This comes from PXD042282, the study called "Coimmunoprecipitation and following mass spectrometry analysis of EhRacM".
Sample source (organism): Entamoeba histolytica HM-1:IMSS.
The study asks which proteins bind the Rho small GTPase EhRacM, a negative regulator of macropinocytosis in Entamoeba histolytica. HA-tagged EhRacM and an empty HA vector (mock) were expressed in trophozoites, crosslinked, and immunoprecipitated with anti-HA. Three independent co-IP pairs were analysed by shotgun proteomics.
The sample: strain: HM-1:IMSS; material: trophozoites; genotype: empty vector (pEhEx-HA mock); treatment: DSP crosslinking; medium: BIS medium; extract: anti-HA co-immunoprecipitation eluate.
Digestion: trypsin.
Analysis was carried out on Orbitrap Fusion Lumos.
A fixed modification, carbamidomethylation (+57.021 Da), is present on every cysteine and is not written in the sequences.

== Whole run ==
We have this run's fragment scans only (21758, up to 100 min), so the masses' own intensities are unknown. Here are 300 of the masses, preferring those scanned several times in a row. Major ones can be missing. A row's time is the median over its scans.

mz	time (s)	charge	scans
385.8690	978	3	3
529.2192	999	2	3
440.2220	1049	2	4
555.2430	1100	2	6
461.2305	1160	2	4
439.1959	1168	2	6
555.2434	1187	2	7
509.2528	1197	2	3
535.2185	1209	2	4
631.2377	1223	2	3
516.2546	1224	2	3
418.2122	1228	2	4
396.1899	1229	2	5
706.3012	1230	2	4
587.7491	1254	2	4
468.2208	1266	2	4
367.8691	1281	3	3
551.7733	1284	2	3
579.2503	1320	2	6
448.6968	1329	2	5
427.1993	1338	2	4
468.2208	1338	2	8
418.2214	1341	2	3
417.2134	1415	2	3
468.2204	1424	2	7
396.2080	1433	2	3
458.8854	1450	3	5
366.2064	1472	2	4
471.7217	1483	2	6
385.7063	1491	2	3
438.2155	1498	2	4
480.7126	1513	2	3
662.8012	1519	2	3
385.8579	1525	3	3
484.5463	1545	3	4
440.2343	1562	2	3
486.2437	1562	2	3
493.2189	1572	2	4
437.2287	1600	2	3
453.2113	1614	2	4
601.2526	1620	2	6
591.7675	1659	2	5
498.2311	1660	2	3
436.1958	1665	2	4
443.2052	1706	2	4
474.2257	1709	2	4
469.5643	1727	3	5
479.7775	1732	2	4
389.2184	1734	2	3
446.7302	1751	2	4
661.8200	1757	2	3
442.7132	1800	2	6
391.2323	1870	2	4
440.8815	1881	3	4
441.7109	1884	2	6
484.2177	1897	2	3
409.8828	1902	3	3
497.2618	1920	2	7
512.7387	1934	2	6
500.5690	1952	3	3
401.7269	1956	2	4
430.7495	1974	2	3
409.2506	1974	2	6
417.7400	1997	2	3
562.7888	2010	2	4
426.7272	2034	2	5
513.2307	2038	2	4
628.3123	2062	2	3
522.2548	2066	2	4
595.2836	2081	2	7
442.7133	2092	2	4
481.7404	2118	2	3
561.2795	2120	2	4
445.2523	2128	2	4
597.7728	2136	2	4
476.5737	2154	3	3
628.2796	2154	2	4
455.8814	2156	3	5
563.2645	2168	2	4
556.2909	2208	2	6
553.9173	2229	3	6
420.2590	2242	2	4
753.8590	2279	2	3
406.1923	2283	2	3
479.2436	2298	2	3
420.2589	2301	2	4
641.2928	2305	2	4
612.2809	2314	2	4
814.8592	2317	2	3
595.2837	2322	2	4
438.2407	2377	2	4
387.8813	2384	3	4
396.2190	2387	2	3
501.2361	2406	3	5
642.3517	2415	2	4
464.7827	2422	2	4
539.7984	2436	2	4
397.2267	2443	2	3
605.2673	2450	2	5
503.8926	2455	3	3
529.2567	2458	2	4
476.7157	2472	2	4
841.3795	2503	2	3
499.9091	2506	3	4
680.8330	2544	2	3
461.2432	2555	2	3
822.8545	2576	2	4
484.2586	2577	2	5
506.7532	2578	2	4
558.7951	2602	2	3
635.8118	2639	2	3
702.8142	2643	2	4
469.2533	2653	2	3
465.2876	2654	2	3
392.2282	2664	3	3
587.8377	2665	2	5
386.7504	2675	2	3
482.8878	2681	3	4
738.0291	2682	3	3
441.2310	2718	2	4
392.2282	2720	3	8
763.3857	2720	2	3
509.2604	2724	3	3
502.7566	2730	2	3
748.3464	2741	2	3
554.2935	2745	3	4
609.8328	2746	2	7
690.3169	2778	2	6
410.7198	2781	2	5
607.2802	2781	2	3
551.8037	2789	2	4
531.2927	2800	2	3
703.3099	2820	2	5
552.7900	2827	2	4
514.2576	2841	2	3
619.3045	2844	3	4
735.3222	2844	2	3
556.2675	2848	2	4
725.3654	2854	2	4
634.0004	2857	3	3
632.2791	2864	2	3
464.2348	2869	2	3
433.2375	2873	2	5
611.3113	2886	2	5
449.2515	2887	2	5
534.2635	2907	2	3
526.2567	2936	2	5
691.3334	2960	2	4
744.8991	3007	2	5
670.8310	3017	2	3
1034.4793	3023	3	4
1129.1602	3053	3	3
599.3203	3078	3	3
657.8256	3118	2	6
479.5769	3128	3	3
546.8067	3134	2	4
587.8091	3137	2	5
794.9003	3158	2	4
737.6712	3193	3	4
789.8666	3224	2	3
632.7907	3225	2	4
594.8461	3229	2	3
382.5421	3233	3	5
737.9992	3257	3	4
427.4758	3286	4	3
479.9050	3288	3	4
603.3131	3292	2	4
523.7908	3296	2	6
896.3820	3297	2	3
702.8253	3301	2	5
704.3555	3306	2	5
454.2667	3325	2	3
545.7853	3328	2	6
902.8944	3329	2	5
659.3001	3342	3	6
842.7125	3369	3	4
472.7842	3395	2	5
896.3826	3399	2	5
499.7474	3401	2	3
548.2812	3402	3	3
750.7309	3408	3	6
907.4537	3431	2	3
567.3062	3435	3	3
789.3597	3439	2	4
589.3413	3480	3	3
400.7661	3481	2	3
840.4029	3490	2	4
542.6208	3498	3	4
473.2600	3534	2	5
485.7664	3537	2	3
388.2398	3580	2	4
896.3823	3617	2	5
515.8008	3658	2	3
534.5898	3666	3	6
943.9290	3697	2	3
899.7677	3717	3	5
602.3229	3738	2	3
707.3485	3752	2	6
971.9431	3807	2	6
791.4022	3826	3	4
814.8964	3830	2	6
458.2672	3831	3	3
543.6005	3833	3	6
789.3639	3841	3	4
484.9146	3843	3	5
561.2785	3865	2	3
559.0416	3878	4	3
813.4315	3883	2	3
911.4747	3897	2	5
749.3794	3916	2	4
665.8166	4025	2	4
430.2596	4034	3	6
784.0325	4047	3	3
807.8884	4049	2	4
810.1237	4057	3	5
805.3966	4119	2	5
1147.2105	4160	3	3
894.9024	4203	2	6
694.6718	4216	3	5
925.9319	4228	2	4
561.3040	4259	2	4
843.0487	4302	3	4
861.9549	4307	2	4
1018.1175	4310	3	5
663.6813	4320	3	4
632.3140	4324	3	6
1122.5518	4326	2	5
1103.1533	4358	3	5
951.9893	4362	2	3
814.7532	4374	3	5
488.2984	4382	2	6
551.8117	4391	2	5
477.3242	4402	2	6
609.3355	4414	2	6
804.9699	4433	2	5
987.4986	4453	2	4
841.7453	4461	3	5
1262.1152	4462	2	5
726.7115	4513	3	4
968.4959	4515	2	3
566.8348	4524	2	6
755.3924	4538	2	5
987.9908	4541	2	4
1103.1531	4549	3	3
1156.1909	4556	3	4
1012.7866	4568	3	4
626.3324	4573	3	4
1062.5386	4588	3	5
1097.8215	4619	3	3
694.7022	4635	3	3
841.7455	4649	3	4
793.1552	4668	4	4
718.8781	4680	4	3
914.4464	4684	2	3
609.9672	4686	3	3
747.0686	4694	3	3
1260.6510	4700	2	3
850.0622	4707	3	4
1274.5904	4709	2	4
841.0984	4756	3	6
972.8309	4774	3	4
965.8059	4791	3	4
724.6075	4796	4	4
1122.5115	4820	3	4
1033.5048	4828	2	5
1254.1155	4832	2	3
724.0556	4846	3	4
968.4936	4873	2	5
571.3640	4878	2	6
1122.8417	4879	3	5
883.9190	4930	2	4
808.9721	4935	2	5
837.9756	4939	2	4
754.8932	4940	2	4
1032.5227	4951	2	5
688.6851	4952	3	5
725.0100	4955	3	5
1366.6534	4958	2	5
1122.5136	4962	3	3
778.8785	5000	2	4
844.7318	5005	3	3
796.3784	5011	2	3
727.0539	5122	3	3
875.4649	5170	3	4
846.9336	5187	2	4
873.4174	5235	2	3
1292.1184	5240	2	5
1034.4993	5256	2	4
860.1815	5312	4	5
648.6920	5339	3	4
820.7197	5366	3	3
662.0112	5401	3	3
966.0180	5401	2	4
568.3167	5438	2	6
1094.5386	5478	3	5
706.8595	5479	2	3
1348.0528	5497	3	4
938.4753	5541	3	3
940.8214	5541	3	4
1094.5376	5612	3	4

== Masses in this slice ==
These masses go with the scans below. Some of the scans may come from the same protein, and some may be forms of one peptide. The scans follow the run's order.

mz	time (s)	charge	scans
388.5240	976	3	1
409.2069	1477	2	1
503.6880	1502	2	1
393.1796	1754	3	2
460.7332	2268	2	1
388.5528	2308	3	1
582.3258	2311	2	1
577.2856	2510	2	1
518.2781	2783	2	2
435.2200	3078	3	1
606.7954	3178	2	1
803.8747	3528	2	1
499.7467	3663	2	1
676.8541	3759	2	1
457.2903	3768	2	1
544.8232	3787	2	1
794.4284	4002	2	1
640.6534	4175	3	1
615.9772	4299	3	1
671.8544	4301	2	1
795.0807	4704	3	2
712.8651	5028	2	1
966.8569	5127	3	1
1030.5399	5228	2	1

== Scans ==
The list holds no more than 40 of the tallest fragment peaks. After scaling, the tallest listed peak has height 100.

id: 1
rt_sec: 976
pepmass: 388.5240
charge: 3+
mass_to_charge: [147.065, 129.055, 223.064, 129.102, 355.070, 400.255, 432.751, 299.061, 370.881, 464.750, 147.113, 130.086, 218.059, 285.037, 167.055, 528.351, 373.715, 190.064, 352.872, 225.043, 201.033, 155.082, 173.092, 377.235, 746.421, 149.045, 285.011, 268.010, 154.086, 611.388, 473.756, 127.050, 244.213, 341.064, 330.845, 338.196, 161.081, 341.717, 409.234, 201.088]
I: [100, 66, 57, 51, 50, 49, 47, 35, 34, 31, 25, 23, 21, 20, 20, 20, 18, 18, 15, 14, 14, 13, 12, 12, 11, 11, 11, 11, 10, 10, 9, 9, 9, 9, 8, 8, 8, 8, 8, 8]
Call: GCEAAM(ox)KPGVK
Posterior probability: 0.99
Source protein: Xaa-Pro dipeptidase (EHI_010070, C4M0S1)
Assignments:
- y1-18, 129.102
- y1-17, 130.086
- y1, 147.113
- a2, 190.064
- b2, 218.059
- y6(2+), 338.196
- y7-64(2+), 341.717
- y7(2+), 373.715
- y8-64(2+), 377.235
- y4, 400.255
- y8(2+), 409.234
- y9-18(2+), 464.750
- y9(2+), 473.756
- y5, 528.351
- y6-64, 611.388
- y7, 746.421

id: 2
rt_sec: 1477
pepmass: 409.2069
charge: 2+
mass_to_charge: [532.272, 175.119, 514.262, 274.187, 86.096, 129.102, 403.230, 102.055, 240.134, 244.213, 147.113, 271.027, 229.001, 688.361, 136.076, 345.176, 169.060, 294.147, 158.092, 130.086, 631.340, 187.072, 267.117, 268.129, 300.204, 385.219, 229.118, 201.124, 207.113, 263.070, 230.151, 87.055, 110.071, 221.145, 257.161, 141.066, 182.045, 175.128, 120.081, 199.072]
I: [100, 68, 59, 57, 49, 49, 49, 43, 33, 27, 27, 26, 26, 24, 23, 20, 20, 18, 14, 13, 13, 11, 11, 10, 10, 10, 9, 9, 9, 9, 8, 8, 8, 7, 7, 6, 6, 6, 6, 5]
Call: EGVEEVR
Posterior probability: 0.99
Source protein: WW domain-containing protein (EHI_188220, C4M196)
Assignments:
- a1, 102.055
- y1-17, 158.092
- b2-18, 169.060
- y1, 175.119
- b2, 187.072
- int VE-28, 201.124
- int VE, 229.118
- y2-17, 257.161
- b3-18, 268.129
- y2, 274.187
- y3-18, 385.219
- y3, 403.230
- y4-18, 514.262
- y4, 532.272
- y5, 631.340
- y6, 688.361

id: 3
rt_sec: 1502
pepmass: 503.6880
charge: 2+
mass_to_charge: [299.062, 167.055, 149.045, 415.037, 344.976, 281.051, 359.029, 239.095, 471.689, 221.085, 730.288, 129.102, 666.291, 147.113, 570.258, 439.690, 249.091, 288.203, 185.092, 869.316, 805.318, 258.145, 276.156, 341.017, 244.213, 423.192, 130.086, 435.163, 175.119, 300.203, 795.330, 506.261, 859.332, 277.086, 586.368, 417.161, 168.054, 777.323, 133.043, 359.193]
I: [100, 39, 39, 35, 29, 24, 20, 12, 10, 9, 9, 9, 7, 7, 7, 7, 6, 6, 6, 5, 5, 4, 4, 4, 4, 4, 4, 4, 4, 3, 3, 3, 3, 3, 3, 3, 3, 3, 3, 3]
Call: M(ox)ECFM(ox)EK
Posterior probability: 0.90
Source protein: Coated vesicle membrane protein, putative (EHI_096210, A0A8U0WPR5)
Assignments:
- y1-18, 129.102
- y1-17, 130.086
- imm(C(cam)), 133.043
- y1, 147.113
- a2, 249.091
- y2-18, 258.145
- y2, 276.156
- b2, 277.086
- y3-64, 359.193
- y3, 423.192
- p-64(2+), 471.689
- y4-64, 506.261
- y4, 570.258
- y5-64, 666.291
- y5, 730.288
- y6-64, 795.330
- y6, 859.332

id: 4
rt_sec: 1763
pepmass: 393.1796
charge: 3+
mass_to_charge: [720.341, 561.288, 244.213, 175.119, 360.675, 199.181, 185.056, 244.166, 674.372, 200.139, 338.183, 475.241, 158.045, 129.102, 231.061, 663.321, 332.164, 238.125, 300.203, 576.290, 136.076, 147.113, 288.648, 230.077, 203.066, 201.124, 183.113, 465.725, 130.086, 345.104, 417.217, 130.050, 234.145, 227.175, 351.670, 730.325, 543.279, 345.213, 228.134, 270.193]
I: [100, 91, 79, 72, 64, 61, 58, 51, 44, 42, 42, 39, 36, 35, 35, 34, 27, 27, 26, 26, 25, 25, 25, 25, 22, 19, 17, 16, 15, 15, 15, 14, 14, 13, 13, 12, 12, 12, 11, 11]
Call: NDEDKVTELD
Posterior probability: 0.55
Source protein: Transporter, major facilitator family (EHI_051700, C4LY66), if the peptide is right
Assignments:
- b2, 230.077
- y8-18(2+), 465.725
- y5, 576.290

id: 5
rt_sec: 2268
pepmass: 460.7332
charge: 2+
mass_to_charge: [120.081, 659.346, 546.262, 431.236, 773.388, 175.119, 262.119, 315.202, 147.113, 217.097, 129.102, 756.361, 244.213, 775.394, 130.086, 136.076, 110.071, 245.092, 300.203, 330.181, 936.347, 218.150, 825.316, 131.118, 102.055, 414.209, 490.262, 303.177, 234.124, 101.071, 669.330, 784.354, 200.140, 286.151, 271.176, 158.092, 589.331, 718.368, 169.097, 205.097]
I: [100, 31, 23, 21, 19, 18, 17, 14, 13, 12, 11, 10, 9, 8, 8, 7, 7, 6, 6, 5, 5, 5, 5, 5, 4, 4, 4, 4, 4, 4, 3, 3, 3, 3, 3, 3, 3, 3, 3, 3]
Call: FNLDQQR
Posterior probability: 0.99
Source protein: WW domain-containing protein (EHI_188220, C4M196)
Assignments:
- imm(Q), 101.071
- imm(F), 120.081
- y1-17, 158.092
- y1, 175.119
- a2, 234.124
- b2-17, 245.092
- b2, 262.119
- y2-17, 286.151
- y2, 303.177
- y5(2+), 330.181
- y3-17, 414.209
- y3, 431.236
- y4, 546.262
- y5, 659.346
- y6-17, 756.361
- y6, 773.388

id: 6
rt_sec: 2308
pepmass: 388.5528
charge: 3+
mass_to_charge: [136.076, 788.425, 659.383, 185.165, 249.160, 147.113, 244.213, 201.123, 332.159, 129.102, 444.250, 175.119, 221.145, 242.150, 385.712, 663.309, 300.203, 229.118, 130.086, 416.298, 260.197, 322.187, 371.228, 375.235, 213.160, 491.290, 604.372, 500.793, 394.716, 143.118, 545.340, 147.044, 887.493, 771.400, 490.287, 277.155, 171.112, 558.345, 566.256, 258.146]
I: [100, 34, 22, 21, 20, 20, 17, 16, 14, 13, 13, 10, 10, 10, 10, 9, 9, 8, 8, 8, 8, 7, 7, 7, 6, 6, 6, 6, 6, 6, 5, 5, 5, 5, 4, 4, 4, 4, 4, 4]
Call: YLVENEIRK
Posterior probability: 0.98
Source protein: Xaa-Pro dipeptidase (EHI_010070, C4M0S1)
Assignments:
- y1-18, 129.102
- y1-17, 130.086
- imm(Y), 136.076
- y1, 147.113
- int LV-28, 185.165
- int VE-28, 201.123
- int LV, 213.160
- int VE, 229.118
- a2, 249.160
- b2, 277.155
- y6-18(2+), 385.712
- y6(2+), 394.716
- y3, 416.298
- y7(2+), 444.250
- y8(2+), 500.793
- y4, 545.340
- y5, 659.383
- y6-17, 771.400
- y6, 788.425
- y7, 887.493

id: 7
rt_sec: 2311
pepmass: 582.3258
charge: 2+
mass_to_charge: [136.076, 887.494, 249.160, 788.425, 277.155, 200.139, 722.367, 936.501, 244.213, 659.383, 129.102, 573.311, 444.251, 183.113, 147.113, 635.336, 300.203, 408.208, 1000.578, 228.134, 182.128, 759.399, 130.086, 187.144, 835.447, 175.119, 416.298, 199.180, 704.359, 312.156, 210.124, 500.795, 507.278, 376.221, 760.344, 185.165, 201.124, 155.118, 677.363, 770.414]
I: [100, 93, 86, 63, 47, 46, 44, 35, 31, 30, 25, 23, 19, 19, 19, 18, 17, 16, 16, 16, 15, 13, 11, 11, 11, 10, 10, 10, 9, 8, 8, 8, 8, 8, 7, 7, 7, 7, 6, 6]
Same neutral mass as scan 6, at another charge and at about the same time. The peaks in common include scan 6's b2, y1, y3, y5, y6, y7, y7(2+) and y8(2+).
Call: YLVENEIRK
Posterior probability: 0.99
Source protein: Xaa-Pro dipeptidase (EHI_010070, C4M0S1)
Assignments:
- y1-18, 129.102
- y1-17, 130.086
- imm(Y), 136.076
- y1, 147.113
- a2, 249.160
- b2, 277.155
- b3, 376.221
- y3, 416.298
- y7(2+), 444.251
- y8(2+), 500.795
- y5, 659.383
- y6-18, 770.414
- y6, 788.425
- y7, 887.494
- y8, 1000.578
Further peaks fit a co-eluting peptide: QVTLSGAVSSSK, 2+, precursor 582.32. Ions: b2 228.134, y4 408.208, y5 507.278, y7 635.336, y8 722.367, y9 835.447, y10 936.501

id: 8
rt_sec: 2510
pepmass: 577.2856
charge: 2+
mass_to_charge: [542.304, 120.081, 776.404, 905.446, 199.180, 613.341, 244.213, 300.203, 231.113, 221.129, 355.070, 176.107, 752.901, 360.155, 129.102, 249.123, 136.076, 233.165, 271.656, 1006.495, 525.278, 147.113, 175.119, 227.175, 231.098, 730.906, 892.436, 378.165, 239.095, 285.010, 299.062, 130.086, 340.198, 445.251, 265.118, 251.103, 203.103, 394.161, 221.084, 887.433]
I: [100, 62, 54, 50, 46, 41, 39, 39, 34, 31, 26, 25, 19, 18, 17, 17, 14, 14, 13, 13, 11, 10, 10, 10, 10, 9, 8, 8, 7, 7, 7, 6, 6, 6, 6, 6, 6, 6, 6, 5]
Call: FTEYAPGVNR
Posterior probability: 0.99
Source protein: WW domain-containing protein (EHI_188220, C4M196)
Assignments:
- imm(F), 120.081
- imm(Y), 136.076
- y1, 175.119
- int TE-28, 203.103
- a2, 221.129
- int TE, 231.098
- b2-18, 231.113
- b2, 249.123
- y5(2+), 271.656
- b3-18, 360.155
- b3, 378.165
- int TEY, 394.161
- y4, 445.251
- y5-17, 525.278
- y5, 542.304
- y6, 613.341
- y7, 776.404
- y8-18, 887.433
- y8, 905.446
- y9, 1006.495

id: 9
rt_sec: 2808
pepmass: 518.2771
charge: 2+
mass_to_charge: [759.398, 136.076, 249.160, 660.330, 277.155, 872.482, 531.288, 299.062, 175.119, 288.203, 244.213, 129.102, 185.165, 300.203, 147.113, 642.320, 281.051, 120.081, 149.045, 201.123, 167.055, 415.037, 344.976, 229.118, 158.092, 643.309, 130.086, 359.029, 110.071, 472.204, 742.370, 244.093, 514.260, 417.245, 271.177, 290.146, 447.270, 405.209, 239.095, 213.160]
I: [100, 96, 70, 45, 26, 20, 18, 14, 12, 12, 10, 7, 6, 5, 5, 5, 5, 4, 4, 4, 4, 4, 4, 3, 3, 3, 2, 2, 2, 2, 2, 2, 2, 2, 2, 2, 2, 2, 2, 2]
Compared with scan 6, the neutral mass is about 128.10 Da lighter. Recurring here: that scan's b2. Shifted by that mass: that scan's y3 to 288.203 (y2 here), y4 to 417.245 (y3 here), y5 to 531.288 (y4 here), y6 to 660.330 (y5 here), y7 to 759.398 (y6 here).
Call: YLVENEIR
Posterior probability: 0.99
Source protein: Xaa-Pro dipeptidase (EHI_010070, C4M0S1)
Assignments:
- imm(Y), 136.076
- y1-17, 158.092
- y1, 175.119
- int LV-28, 185.165
- int VE-28, 201.123
- int LV, 213.160
- int VE, 229.118
- int EN, 244.093
- a2, 249.160
- y2-17, 271.177
- b2, 277.155
- y2, 288.203
- y3, 417.245
- int VENE, 472.204
- y4-17, 514.260
- y4, 531.288
- y5-18, 642.320
- y5-17, 643.309
- y5, 660.330
- y6-17, 742.370
- y6, 759.398
- y7, 872.482

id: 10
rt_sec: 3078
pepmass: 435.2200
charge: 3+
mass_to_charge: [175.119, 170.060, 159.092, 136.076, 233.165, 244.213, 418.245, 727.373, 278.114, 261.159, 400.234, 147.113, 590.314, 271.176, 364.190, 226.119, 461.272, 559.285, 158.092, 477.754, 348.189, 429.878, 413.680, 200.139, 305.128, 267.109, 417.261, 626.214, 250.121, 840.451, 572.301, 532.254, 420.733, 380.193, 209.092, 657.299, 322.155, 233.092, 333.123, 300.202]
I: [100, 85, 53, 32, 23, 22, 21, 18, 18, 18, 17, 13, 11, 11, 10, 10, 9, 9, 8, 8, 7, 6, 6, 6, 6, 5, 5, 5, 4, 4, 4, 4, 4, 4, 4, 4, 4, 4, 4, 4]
Call: WYNIHELSNK
Posterior probability: 0.99
Source protein: Xaa-Pro dipeptidase (EHI_010070, C4M0S1)
Assignments:
- imm(Y), 136.076
- y1, 147.113
- imm(W), 159.092
- a2, 322.155
- y3, 348.189
- y6(2+), 364.190
- int IHE, 380.193
- b6-17(2+), 413.680
- y7(2+), 420.733
- y4, 461.272
- y8(2+), 477.754
- y9(2+), 559.285
- y5-18, 572.301
- y5, 590.314
- y6, 727.373
- y7, 840.451

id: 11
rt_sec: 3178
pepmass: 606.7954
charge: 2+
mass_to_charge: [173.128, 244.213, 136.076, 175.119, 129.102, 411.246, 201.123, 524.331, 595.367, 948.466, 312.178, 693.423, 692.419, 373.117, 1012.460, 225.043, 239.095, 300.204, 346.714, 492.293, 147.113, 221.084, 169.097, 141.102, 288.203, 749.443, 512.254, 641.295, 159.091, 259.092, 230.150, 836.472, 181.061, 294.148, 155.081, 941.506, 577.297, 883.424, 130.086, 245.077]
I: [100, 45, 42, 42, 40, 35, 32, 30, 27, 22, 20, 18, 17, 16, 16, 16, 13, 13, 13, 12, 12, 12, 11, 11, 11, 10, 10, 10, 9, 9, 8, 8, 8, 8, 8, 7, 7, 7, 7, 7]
Call: TVEEIEAFM(ox)K
Posterior probability: 0.99
Source protein: Xaa-Pro dipeptidase (EHI_010070, C4M0S1)
Assignments:
- y1-18, 129.102
- y1-17, 130.086
- y1, 147.113
- a2, 173.128
- b2, 201.123
- y2-64, 230.150
- y2, 294.148
- y4, 512.254
- y5-64, 577.297
- y5, 641.295
- y7, 883.424
- y8-64, 948.466
- y8, 1012.460

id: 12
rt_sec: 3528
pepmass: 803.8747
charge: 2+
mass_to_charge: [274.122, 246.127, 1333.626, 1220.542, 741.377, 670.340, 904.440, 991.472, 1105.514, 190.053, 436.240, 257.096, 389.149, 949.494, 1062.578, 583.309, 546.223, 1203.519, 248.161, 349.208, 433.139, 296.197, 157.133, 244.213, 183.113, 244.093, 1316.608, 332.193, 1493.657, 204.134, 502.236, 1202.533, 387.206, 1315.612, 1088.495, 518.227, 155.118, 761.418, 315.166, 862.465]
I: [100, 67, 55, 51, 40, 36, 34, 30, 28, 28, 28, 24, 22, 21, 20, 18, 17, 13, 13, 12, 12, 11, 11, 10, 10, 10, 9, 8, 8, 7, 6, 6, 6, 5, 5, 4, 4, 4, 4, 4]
Call: ICLDNSYASFSTTK
Posterior probability: 0.99
Source protein: Coated vesicle membrane protein, putative (EHI_096210, A0A8U0WPR5)
Assignments:
- a2, 246.127
- y2, 248.161
- b2, 274.122
- y3, 349.208
- b3, 387.206
- int CLD, 389.149
- y4, 436.240
- b4, 502.236
- y5, 583.309
- y6, 670.340
- y7, 741.377
- y8, 904.440
- y9, 991.472
- y10-17, 1088.495
- y10, 1105.514
- y11-18, 1202.533
- y11-17, 1203.519
- y11, 1220.542
- y12-18, 1315.612
- y12-17, 1316.608
- y12, 1333.626
- y13, 1493.657

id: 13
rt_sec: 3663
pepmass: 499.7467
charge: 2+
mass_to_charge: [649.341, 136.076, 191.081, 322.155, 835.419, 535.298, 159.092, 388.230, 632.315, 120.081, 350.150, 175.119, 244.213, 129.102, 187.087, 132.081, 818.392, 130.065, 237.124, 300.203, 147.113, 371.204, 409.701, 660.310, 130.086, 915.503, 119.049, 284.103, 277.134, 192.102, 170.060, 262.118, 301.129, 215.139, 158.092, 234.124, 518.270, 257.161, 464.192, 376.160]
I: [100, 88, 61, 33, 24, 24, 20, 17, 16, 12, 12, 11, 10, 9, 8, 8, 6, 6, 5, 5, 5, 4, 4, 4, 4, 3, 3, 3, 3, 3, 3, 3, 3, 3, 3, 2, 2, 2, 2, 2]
Call: YWNFGGVR
Posterior probability: 0.99
Source protein: Xaa-Pro dipeptidase (EHI_010070, C4M0S1)
Assignments:
- imm(F), 120.081
- imm(Y), 136.076
- y1-17, 158.092
- imm(W), 159.092
- y1, 175.119
- int NF-28, 234.124
- y2-17, 257.161
- int NF, 262.118
- int WN, 301.129
- a2, 322.155
- b2, 350.150
- y4-17, 371.204
- int NFGG, 376.160
- y4, 388.230
- y7-17(2+), 409.701
- b3, 464.192
- y5-17, 518.270
- y5, 535.298
- y6-17, 632.315
- y6, 649.341
- y7-17, 818.392
- y7, 835.419

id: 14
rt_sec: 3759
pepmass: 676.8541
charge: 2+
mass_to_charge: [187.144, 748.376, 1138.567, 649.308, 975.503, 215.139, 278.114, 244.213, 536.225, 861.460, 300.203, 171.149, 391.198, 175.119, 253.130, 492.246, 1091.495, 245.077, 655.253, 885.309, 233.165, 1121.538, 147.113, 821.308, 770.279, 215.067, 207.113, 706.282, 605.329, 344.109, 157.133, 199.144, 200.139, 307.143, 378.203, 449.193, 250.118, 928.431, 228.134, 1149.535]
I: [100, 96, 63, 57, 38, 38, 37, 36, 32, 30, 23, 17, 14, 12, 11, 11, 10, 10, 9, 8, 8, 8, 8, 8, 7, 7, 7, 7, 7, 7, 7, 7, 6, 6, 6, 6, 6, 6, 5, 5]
Call: TIYNIVLSCNR
Posterior probability: 0.99
Source protein: Xaa-Pro dipeptidase (EHI_010070, C4M0S1)
Assignments:
- y1, 175.119
- a2, 187.144
- int NI-28, 200.139
- b2, 215.139
- int NI, 228.134
- int YN-28, 250.118
- int YN, 278.114
- b3, 378.203
- int IYN, 391.198
- y3, 449.193
- b4, 492.246
- y4, 536.225
- b5, 605.329
- y5, 649.308
- y6, 748.376
- y7, 861.460
- y8, 975.503
- y9-17, 1121.538
- y9, 1138.567

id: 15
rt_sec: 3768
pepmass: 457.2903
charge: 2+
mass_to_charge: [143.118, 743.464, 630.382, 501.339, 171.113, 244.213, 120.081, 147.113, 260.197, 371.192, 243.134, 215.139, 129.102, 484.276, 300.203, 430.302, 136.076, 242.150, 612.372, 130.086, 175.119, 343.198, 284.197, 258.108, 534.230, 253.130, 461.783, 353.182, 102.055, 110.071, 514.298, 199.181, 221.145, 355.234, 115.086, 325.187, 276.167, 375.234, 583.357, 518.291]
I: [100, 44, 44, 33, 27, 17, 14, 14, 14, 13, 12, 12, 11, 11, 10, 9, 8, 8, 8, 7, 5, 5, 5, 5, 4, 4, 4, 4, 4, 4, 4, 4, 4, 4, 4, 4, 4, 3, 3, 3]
Call: GLLEAGLIK
Posterior probability: 0.99
Source protein: Xaa-Pro dipeptidase (EHI_010070, C4M0S1)
Assignments:
- imm(E), 102.055
- y1-18, 129.102
- y1-17, 130.086
- a2, 143.118
- y1, 147.113
- b2, 171.113
- int LE-28, 215.139
- int AGL, 242.150
- int LE, 243.134
- int EAG, 258.108
- y2, 260.197
- b3, 284.197
- int AGLI, 355.234
- int LEAG, 371.192
- y4, 430.302
- b5, 484.276
- y5, 501.339
- y6-18, 612.372
- y6, 630.382
- y7, 743.464

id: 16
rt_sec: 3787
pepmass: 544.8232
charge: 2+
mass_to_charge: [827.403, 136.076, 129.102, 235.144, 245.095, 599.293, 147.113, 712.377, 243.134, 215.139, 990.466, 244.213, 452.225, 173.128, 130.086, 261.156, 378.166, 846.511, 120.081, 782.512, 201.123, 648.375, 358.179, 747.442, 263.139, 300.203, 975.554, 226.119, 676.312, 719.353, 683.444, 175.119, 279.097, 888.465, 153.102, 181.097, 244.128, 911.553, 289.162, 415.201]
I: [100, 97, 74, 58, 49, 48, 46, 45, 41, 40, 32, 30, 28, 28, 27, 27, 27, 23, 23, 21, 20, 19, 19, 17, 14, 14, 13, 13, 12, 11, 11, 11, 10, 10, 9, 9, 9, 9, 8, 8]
Call: IEVVM(ox)LQLK
Posterior probability: 0.99
Source protein: Coated vesicle membrane protein, putative (EHI_096210, A0A8U0WPR5)
Assignments:
- y1-18, 129.102
- y1-17, 130.086
- y1, 147.113
- a2, 215.139
- b2, 243.134
- y5, 648.375
- y6-64, 683.444
- y6, 747.442
- y7-64, 782.512
- y7, 846.511
- y8-64, 911.553
- y8, 975.554
Further peaks fit a co-eluting peptide: VYDLFYGGR, 2+, precursor 545.27. Ions: y1 175.119, b2 263.139, y3 289.162, b3 378.166, y4 452.225, y5 599.293, y6 712.377, y7 827.403, y8 990.466

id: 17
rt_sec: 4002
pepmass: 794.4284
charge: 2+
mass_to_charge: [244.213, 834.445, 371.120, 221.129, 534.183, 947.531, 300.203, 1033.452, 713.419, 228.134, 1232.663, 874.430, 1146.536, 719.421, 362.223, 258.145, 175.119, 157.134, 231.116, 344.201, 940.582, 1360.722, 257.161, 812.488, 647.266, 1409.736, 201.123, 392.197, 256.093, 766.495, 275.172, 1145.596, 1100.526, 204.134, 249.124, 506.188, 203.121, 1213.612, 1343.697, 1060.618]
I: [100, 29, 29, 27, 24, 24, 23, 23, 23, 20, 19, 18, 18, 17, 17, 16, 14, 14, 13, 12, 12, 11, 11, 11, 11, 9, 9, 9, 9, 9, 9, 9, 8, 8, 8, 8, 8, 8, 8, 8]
Call: VQQGDILN(deam)GQVIFR
Posterior probability: 0.99
Source protein: WW domain-containing protein (EHI_188220, C4M196)
Assignments:
- y1, 175.119
- b2, 228.134
- y6, 719.421
- y7, 834.445
- y8, 947.531
- y9, 1060.618
- y11, 1232.663
- y12-17, 1343.697
- y12, 1360.722

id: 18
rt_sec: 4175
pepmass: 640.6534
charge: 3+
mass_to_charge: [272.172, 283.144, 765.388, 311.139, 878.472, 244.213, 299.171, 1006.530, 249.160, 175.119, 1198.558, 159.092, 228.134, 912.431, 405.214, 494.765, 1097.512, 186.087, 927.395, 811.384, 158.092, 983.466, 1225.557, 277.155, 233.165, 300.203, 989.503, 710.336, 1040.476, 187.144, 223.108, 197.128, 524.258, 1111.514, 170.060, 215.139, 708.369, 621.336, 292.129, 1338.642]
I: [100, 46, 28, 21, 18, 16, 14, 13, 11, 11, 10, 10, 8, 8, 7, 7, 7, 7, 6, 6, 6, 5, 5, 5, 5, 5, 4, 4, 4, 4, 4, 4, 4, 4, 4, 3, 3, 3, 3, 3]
Call: YFINALTNATTWHDPR
Posterior probability: 0.99
Source protein: WW domain-containing protein (EHI_188220, C4M196)
Assignments:
- y1-17, 158.092
- imm(W), 159.092
- y1, 175.119
- int NA, 186.087
- int LT-28, 187.144
- int LT-18, 197.128
- int LT, 215.139
- int IN, 228.134
- y2, 272.172
- a2, 283.144
- int INA, 299.171
- b2, 311.139
- y4, 524.258
- y5, 710.336
- y6, 811.384
- y7, 912.431
- y8, 983.466
- y9, 1097.512
- y10, 1198.558

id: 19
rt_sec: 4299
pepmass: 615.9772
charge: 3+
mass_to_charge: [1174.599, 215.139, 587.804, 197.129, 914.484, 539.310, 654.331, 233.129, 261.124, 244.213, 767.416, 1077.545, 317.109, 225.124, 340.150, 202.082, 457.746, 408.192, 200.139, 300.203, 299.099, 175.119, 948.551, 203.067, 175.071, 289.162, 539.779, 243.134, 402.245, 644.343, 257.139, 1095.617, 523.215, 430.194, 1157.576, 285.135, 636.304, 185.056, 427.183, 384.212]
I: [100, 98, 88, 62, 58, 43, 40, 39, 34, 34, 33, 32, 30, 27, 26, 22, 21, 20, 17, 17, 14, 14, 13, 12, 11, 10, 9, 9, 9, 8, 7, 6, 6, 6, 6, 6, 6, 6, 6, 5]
Call: EIDSNIPYFIDHINR
Posterior probability: 0.99
Source protein: WW domain-containing protein (EHI_188220, C4M196)
Assignments:
- int DS-28, 175.071
- y1, 175.119
- int DS-18, 185.056
- int SN, 202.082
- int DS, 203.067
- a2, 215.139
- b2-18, 225.124
- int PY-28, 233.129
- b2, 243.134
- int PY, 261.124
- y2, 289.162
- int DSN-18, 299.099
- int DSN, 317.109
- b3-18, 340.150
- y6(2+), 384.212
- y3, 402.245
- int PYF, 408.192
- b4-18, 427.183
- int IDSN, 430.194
- y7(2+), 457.746
- y4, 539.310
- y9(2+), 587.804
- int PYFID, 636.304
- y10(2+), 644.343
- y5, 654.331
- y6, 767.416
- y7, 914.484
- y8, 1077.545
- y9-17, 1157.576
- y9, 1174.599

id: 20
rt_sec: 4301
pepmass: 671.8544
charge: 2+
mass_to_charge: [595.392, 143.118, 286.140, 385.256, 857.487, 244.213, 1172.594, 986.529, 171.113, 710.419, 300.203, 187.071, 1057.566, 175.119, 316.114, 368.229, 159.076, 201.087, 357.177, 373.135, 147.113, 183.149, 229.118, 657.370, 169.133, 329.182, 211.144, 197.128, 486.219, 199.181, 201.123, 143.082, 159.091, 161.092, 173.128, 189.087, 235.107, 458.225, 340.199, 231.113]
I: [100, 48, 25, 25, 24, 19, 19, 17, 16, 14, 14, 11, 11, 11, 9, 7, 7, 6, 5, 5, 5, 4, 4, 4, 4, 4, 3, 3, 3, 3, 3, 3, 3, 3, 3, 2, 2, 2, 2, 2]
Call: GIDAEFDPIPIR
Posterior probability: 0.99
Source protein: WW domain-containing protein (EHI_188220, C4M196)
Assignments:
- a2, 143.118
- int DA-28, 159.076
- b2, 171.113
- y1, 175.119
- int PI-28, 183.149
- int DA, 187.071
- int AE, 201.087
- int ID-28, 201.123
- int PI, 211.144
- int ID, 229.118
- b3, 286.140
- int DAE, 316.114
- a4, 329.182
- b4, 357.177
- y3-17, 368.229
- y3, 385.256
- a5, 458.225
- b5, 486.219
- y5, 595.392
- y6, 710.419
- y7, 857.487
- y8, 986.529
- y9, 1057.566
- y10, 1172.594

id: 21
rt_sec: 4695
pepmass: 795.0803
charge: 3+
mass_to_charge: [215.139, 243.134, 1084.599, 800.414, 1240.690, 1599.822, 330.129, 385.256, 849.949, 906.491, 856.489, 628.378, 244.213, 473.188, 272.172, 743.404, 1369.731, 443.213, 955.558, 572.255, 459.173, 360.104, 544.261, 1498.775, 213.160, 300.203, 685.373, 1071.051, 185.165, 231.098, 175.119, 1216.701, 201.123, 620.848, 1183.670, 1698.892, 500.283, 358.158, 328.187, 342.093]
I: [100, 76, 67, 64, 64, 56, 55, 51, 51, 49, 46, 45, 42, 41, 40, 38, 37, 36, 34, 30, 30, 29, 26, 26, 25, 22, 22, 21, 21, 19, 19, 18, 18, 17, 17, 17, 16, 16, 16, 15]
Call: IEDDVLVTEEGVEVLDKDIPR
Posterior probability: 0.99
Source protein: Xaa-Pro dipeptidase (EHI_010070, C4M0S1)
Assignments:
- y1, 175.119
- int VL-28, 185.165
- int VT, 201.123
- int VL, 213.160
- a2, 215.139
- int TE, 231.098
- b2, 243.134
- y2, 272.172
- int DVL, 328.187
- int DDV, 330.129
- int EDD-18, 342.093
- b3, 358.158
- int EDD, 360.104
- y3, 385.256
- int DDVL, 443.213
- int EDDV, 459.173
- b4, 473.188
- y4, 500.283
- a5, 544.261
- b5, 572.255
- y11(2+), 620.848
- y5, 628.378
- y12(2+), 685.373
- y6, 743.404
- y14(2+), 800.414
- y15(2+), 849.949
- y7, 856.489
- y16(2+), 906.491
- y8, 955.558
- y19(2+), 1071.051
- y9, 1084.599
- y10, 1183.670
- y11, 1240.690
- y12, 1369.731
- y13, 1498.775
- y14, 1599.822
- y15, 1698.892

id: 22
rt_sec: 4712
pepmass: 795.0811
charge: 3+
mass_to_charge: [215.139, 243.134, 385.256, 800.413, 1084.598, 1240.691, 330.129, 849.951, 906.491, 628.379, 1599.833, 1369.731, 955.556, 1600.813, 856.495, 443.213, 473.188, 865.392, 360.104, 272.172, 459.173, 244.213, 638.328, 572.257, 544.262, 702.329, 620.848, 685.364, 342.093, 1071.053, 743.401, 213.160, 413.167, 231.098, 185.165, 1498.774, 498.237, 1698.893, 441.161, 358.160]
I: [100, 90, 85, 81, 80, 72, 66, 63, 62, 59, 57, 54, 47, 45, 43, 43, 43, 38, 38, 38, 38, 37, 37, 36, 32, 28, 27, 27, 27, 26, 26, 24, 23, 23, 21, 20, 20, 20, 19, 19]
The same precursor as scan 21 and at about the same time. Shared peaks include scan 21's y12(2+), y13, y14, y14(2+), y15, y15(2+), y16(2+) and y19(2+).
Call: IEDDVLVTEEGVEVLDKDIPR
Posterior probability: 0.99
Source protein: Xaa-Pro dipeptidase (EHI_010070, C4M0S1)
Assignments:
- int VL-28, 185.165
- int VL, 213.160
- a2, 215.139
- int TE, 231.098
- b2, 243.134
- y2, 272.172
- int DDV, 330.129
- int EDD-18, 342.093
- b3, 358.160
- int EDD, 360.104
- y3, 385.256
- int DDVL, 443.213
- int EDDV, 459.173
- b4, 473.188
- a5, 544.262
- b5, 572.257
- y11(2+), 620.848
- y5, 628.379
- y12(2+), 685.364
- y6, 743.401
- y14(2+), 800.413
- y15(2+), 849.951
- y7, 856.495
- y16(2+), 906.491
- y8, 955.556
- y19(2+), 1071.053
- y9, 1084.598
- y11, 1240.691
- y12, 1369.731
- y13, 1498.774
- y14, 1599.833
- y15, 1698.893

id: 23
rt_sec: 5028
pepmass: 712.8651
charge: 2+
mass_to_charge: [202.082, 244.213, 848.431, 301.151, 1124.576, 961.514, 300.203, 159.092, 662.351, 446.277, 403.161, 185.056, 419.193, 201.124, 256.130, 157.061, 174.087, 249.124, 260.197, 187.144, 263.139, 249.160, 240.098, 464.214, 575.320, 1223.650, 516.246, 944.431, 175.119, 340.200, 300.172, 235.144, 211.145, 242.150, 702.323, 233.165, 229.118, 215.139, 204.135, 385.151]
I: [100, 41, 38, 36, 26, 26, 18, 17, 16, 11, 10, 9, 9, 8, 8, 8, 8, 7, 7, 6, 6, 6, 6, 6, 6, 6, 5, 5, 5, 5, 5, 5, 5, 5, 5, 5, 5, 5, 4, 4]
Call: SNVYIWSEWLK
Posterior probability: 0.99
Source protein: WW domain-containing protein (EHI_188220, C4M196)
Assignments:
- imm(W), 159.092
- a2, 174.087
- b2-17, 185.056
- b2, 202.082
- int VY-28, 235.144
- y2, 260.197
- int VY, 263.139
- int IW, 300.172
- b3, 301.151
- int WSE-18, 385.151
- int WSE, 403.161
- y3, 446.277
- b4, 464.214
- int IWSE, 516.246
- y4, 575.320
- y5, 662.351
- y6, 848.431
- y7, 961.514
- y8, 1124.576
- y9, 1223.650

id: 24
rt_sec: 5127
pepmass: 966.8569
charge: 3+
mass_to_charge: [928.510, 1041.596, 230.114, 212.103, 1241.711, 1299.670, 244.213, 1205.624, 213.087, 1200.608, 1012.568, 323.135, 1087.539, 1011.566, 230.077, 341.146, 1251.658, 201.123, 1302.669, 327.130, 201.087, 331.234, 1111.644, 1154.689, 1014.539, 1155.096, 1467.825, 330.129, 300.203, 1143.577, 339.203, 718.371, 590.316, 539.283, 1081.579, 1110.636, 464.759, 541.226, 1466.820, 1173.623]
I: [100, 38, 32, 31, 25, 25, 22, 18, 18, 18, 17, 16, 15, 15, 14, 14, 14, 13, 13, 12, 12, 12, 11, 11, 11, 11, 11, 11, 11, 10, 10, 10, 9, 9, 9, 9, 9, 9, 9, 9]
Call: DNPLPQHVIEGVTGSLSIIPIQAESVGK
Posterior probability: 0.90
Source protein: WW domain-containing protein (EHI_188220, C4M196)
Assignments:
- int AE, 201.087
- int VT, 201.123
- int NP, 212.103
- b2, 230.077
- b3, 327.130
- int LPQ, 339.203
- y9(2+), 464.759
- int PIQAE, 539.283
- y6, 590.316
- y7, 718.371
- y9, 928.510
- b9, 1014.539
- y10, 1041.596
- b10, 1143.577
- y11, 1154.689
- b11, 1200.608
- y12, 1241.711
- b12, 1299.670

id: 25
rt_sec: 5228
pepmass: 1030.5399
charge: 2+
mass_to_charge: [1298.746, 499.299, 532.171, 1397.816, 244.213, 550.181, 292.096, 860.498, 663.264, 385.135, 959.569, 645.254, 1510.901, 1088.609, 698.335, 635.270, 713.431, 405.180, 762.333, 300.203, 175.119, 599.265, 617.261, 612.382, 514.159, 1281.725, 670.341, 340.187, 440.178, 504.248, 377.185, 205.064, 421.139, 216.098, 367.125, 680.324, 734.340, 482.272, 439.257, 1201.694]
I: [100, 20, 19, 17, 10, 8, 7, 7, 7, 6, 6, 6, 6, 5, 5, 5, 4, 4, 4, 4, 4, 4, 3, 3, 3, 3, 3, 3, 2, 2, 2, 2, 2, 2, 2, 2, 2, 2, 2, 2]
Call: EESGM(ox)IVPIEVFTLPLNR
Posterior probability: 0.99
Source protein: WW domain-containing protein (EHI_188220, C4M196)
Assignments:
- y1, 175.119
- int GM(ox), 205.064
- int SGM(ox), 292.096
- int PIE, 340.187
- b4-18, 385.135
- int SGM(ox)I, 405.180
- int ESGM(ox), 421.139
- int VPIE, 439.257
- y4-17, 482.272
- y4, 499.299
- b5-18, 532.171
- b5, 550.181
- b6-64, 599.265
- y5, 612.382
- a6, 635.270
- b6-18, 645.254
- b6, 663.264
- b7-64, 698.335
- y6, 713.431
- a7, 734.340
- b7, 762.333
- y7, 860.498
- y8, 959.569
- y9, 1088.609
- y10, 1201.694
- y11-17, 1281.725
- y11, 1298.746
- y12, 1397.816
- y13, 1510.901

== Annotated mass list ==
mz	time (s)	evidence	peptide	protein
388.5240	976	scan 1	GCEAAM(ox)KPGVK	Xaa-Pro dipeptidase (C4M0S1)
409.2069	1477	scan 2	EGVEEVR	WW domain-containing protein (C4M196)
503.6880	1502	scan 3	M(ox)ECFM(ox)EK	Coated vesicle membrane protein, putative (A0A8U0WPR5)
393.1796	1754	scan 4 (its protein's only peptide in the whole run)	NDEDKVTELD (uncertain)	Transporter, major facilitator family (C4LY66), if the peptide is right (rests on one peptide)
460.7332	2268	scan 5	FNLDQQR	WW domain-containing protein (C4M196)
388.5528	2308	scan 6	YLVENEIRK	Xaa-Pro dipeptidase (C4M0S1)
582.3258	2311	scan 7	YLVENEIRK	Xaa-Pro dipeptidase (C4M0S1)
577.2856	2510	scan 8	FTEYAPGVNR	WW domain-containing protein (C4M196)
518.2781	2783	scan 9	YLVENEIR	Xaa-Pro dipeptidase (C4M0S1)
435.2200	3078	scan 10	WYNIHELSNK	Xaa-Pro dipeptidase (C4M0S1)
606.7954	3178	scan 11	TVEEIEAFM(ox)K	Xaa-Pro dipeptidase (C4M0S1)
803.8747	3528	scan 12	ICLDNSYASFSTTK	Coated vesicle membrane protein, putative (A0A8U0WPR5)
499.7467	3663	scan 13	YWNFGGVR	Xaa-Pro dipeptidase (C4M0S1)
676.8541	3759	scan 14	TIYNIVLSCNR	Xaa-Pro dipeptidase (C4M0S1)
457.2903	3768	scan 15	GLLEAGLIK	Xaa-Pro dipeptidase (C4M0S1)
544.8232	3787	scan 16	IEVVM(ox)LQLK	Coated vesicle membrane protein, putative (A0A8U0WPR5)
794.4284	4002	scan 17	VQQGDILN(deam)GQVIFR	WW domain-containing protein (C4M196)
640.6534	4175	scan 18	YFINALTNATTWHDPR	WW domain-containing protein (C4M196)
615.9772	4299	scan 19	EIDSNIPYFIDHINR	WW domain-containing protein (C4M196)
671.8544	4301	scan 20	GIDAEFDPIPIR	WW domain-containing protein (C4M196)
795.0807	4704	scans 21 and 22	IEDDVLVTEEGVEVLDKDIPR	Xaa-Pro dipeptidase (C4M0S1)
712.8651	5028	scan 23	SNVYIWSEWLK	WW domain-containing protein (C4M196)
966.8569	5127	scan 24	DNPLPQHVIEGVTGSLSIIPIQAESVGK	WW domain-containing protein (C4M196)
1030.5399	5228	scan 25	EESGM(ox)IVPIEVFTLPLNR	WW domain-containing protein (C4M196)

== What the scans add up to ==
- Scans 1, 6, 7, 9, 10, 11, 13, 14, 15, 21 and 22: 9 peptides of Xaa-Pro dipeptidase (EHI_010070, C4M0S1). These scans cover residues 293-324, 329-337 and 423-470 of its 471 residues.
- Scans 2, 5, 8, 17, 18, 19, 20, 23, 24 and 25: 10 peptides of WW domain-containing protein (EHI_188220, C4M196). These scans cover residues 59-69, 93-102, 182-195, 279-296, 333-354, 391-434 and 456-474 of its 782 residues.
- Scans 3, 12 and 16: 3 peptides of Coated vesicle membrane protein, putative (EHI_096210, A0A8U0WPR5). These scans cover residues 25-31, 87-100 and 139-147 of its 194 residues.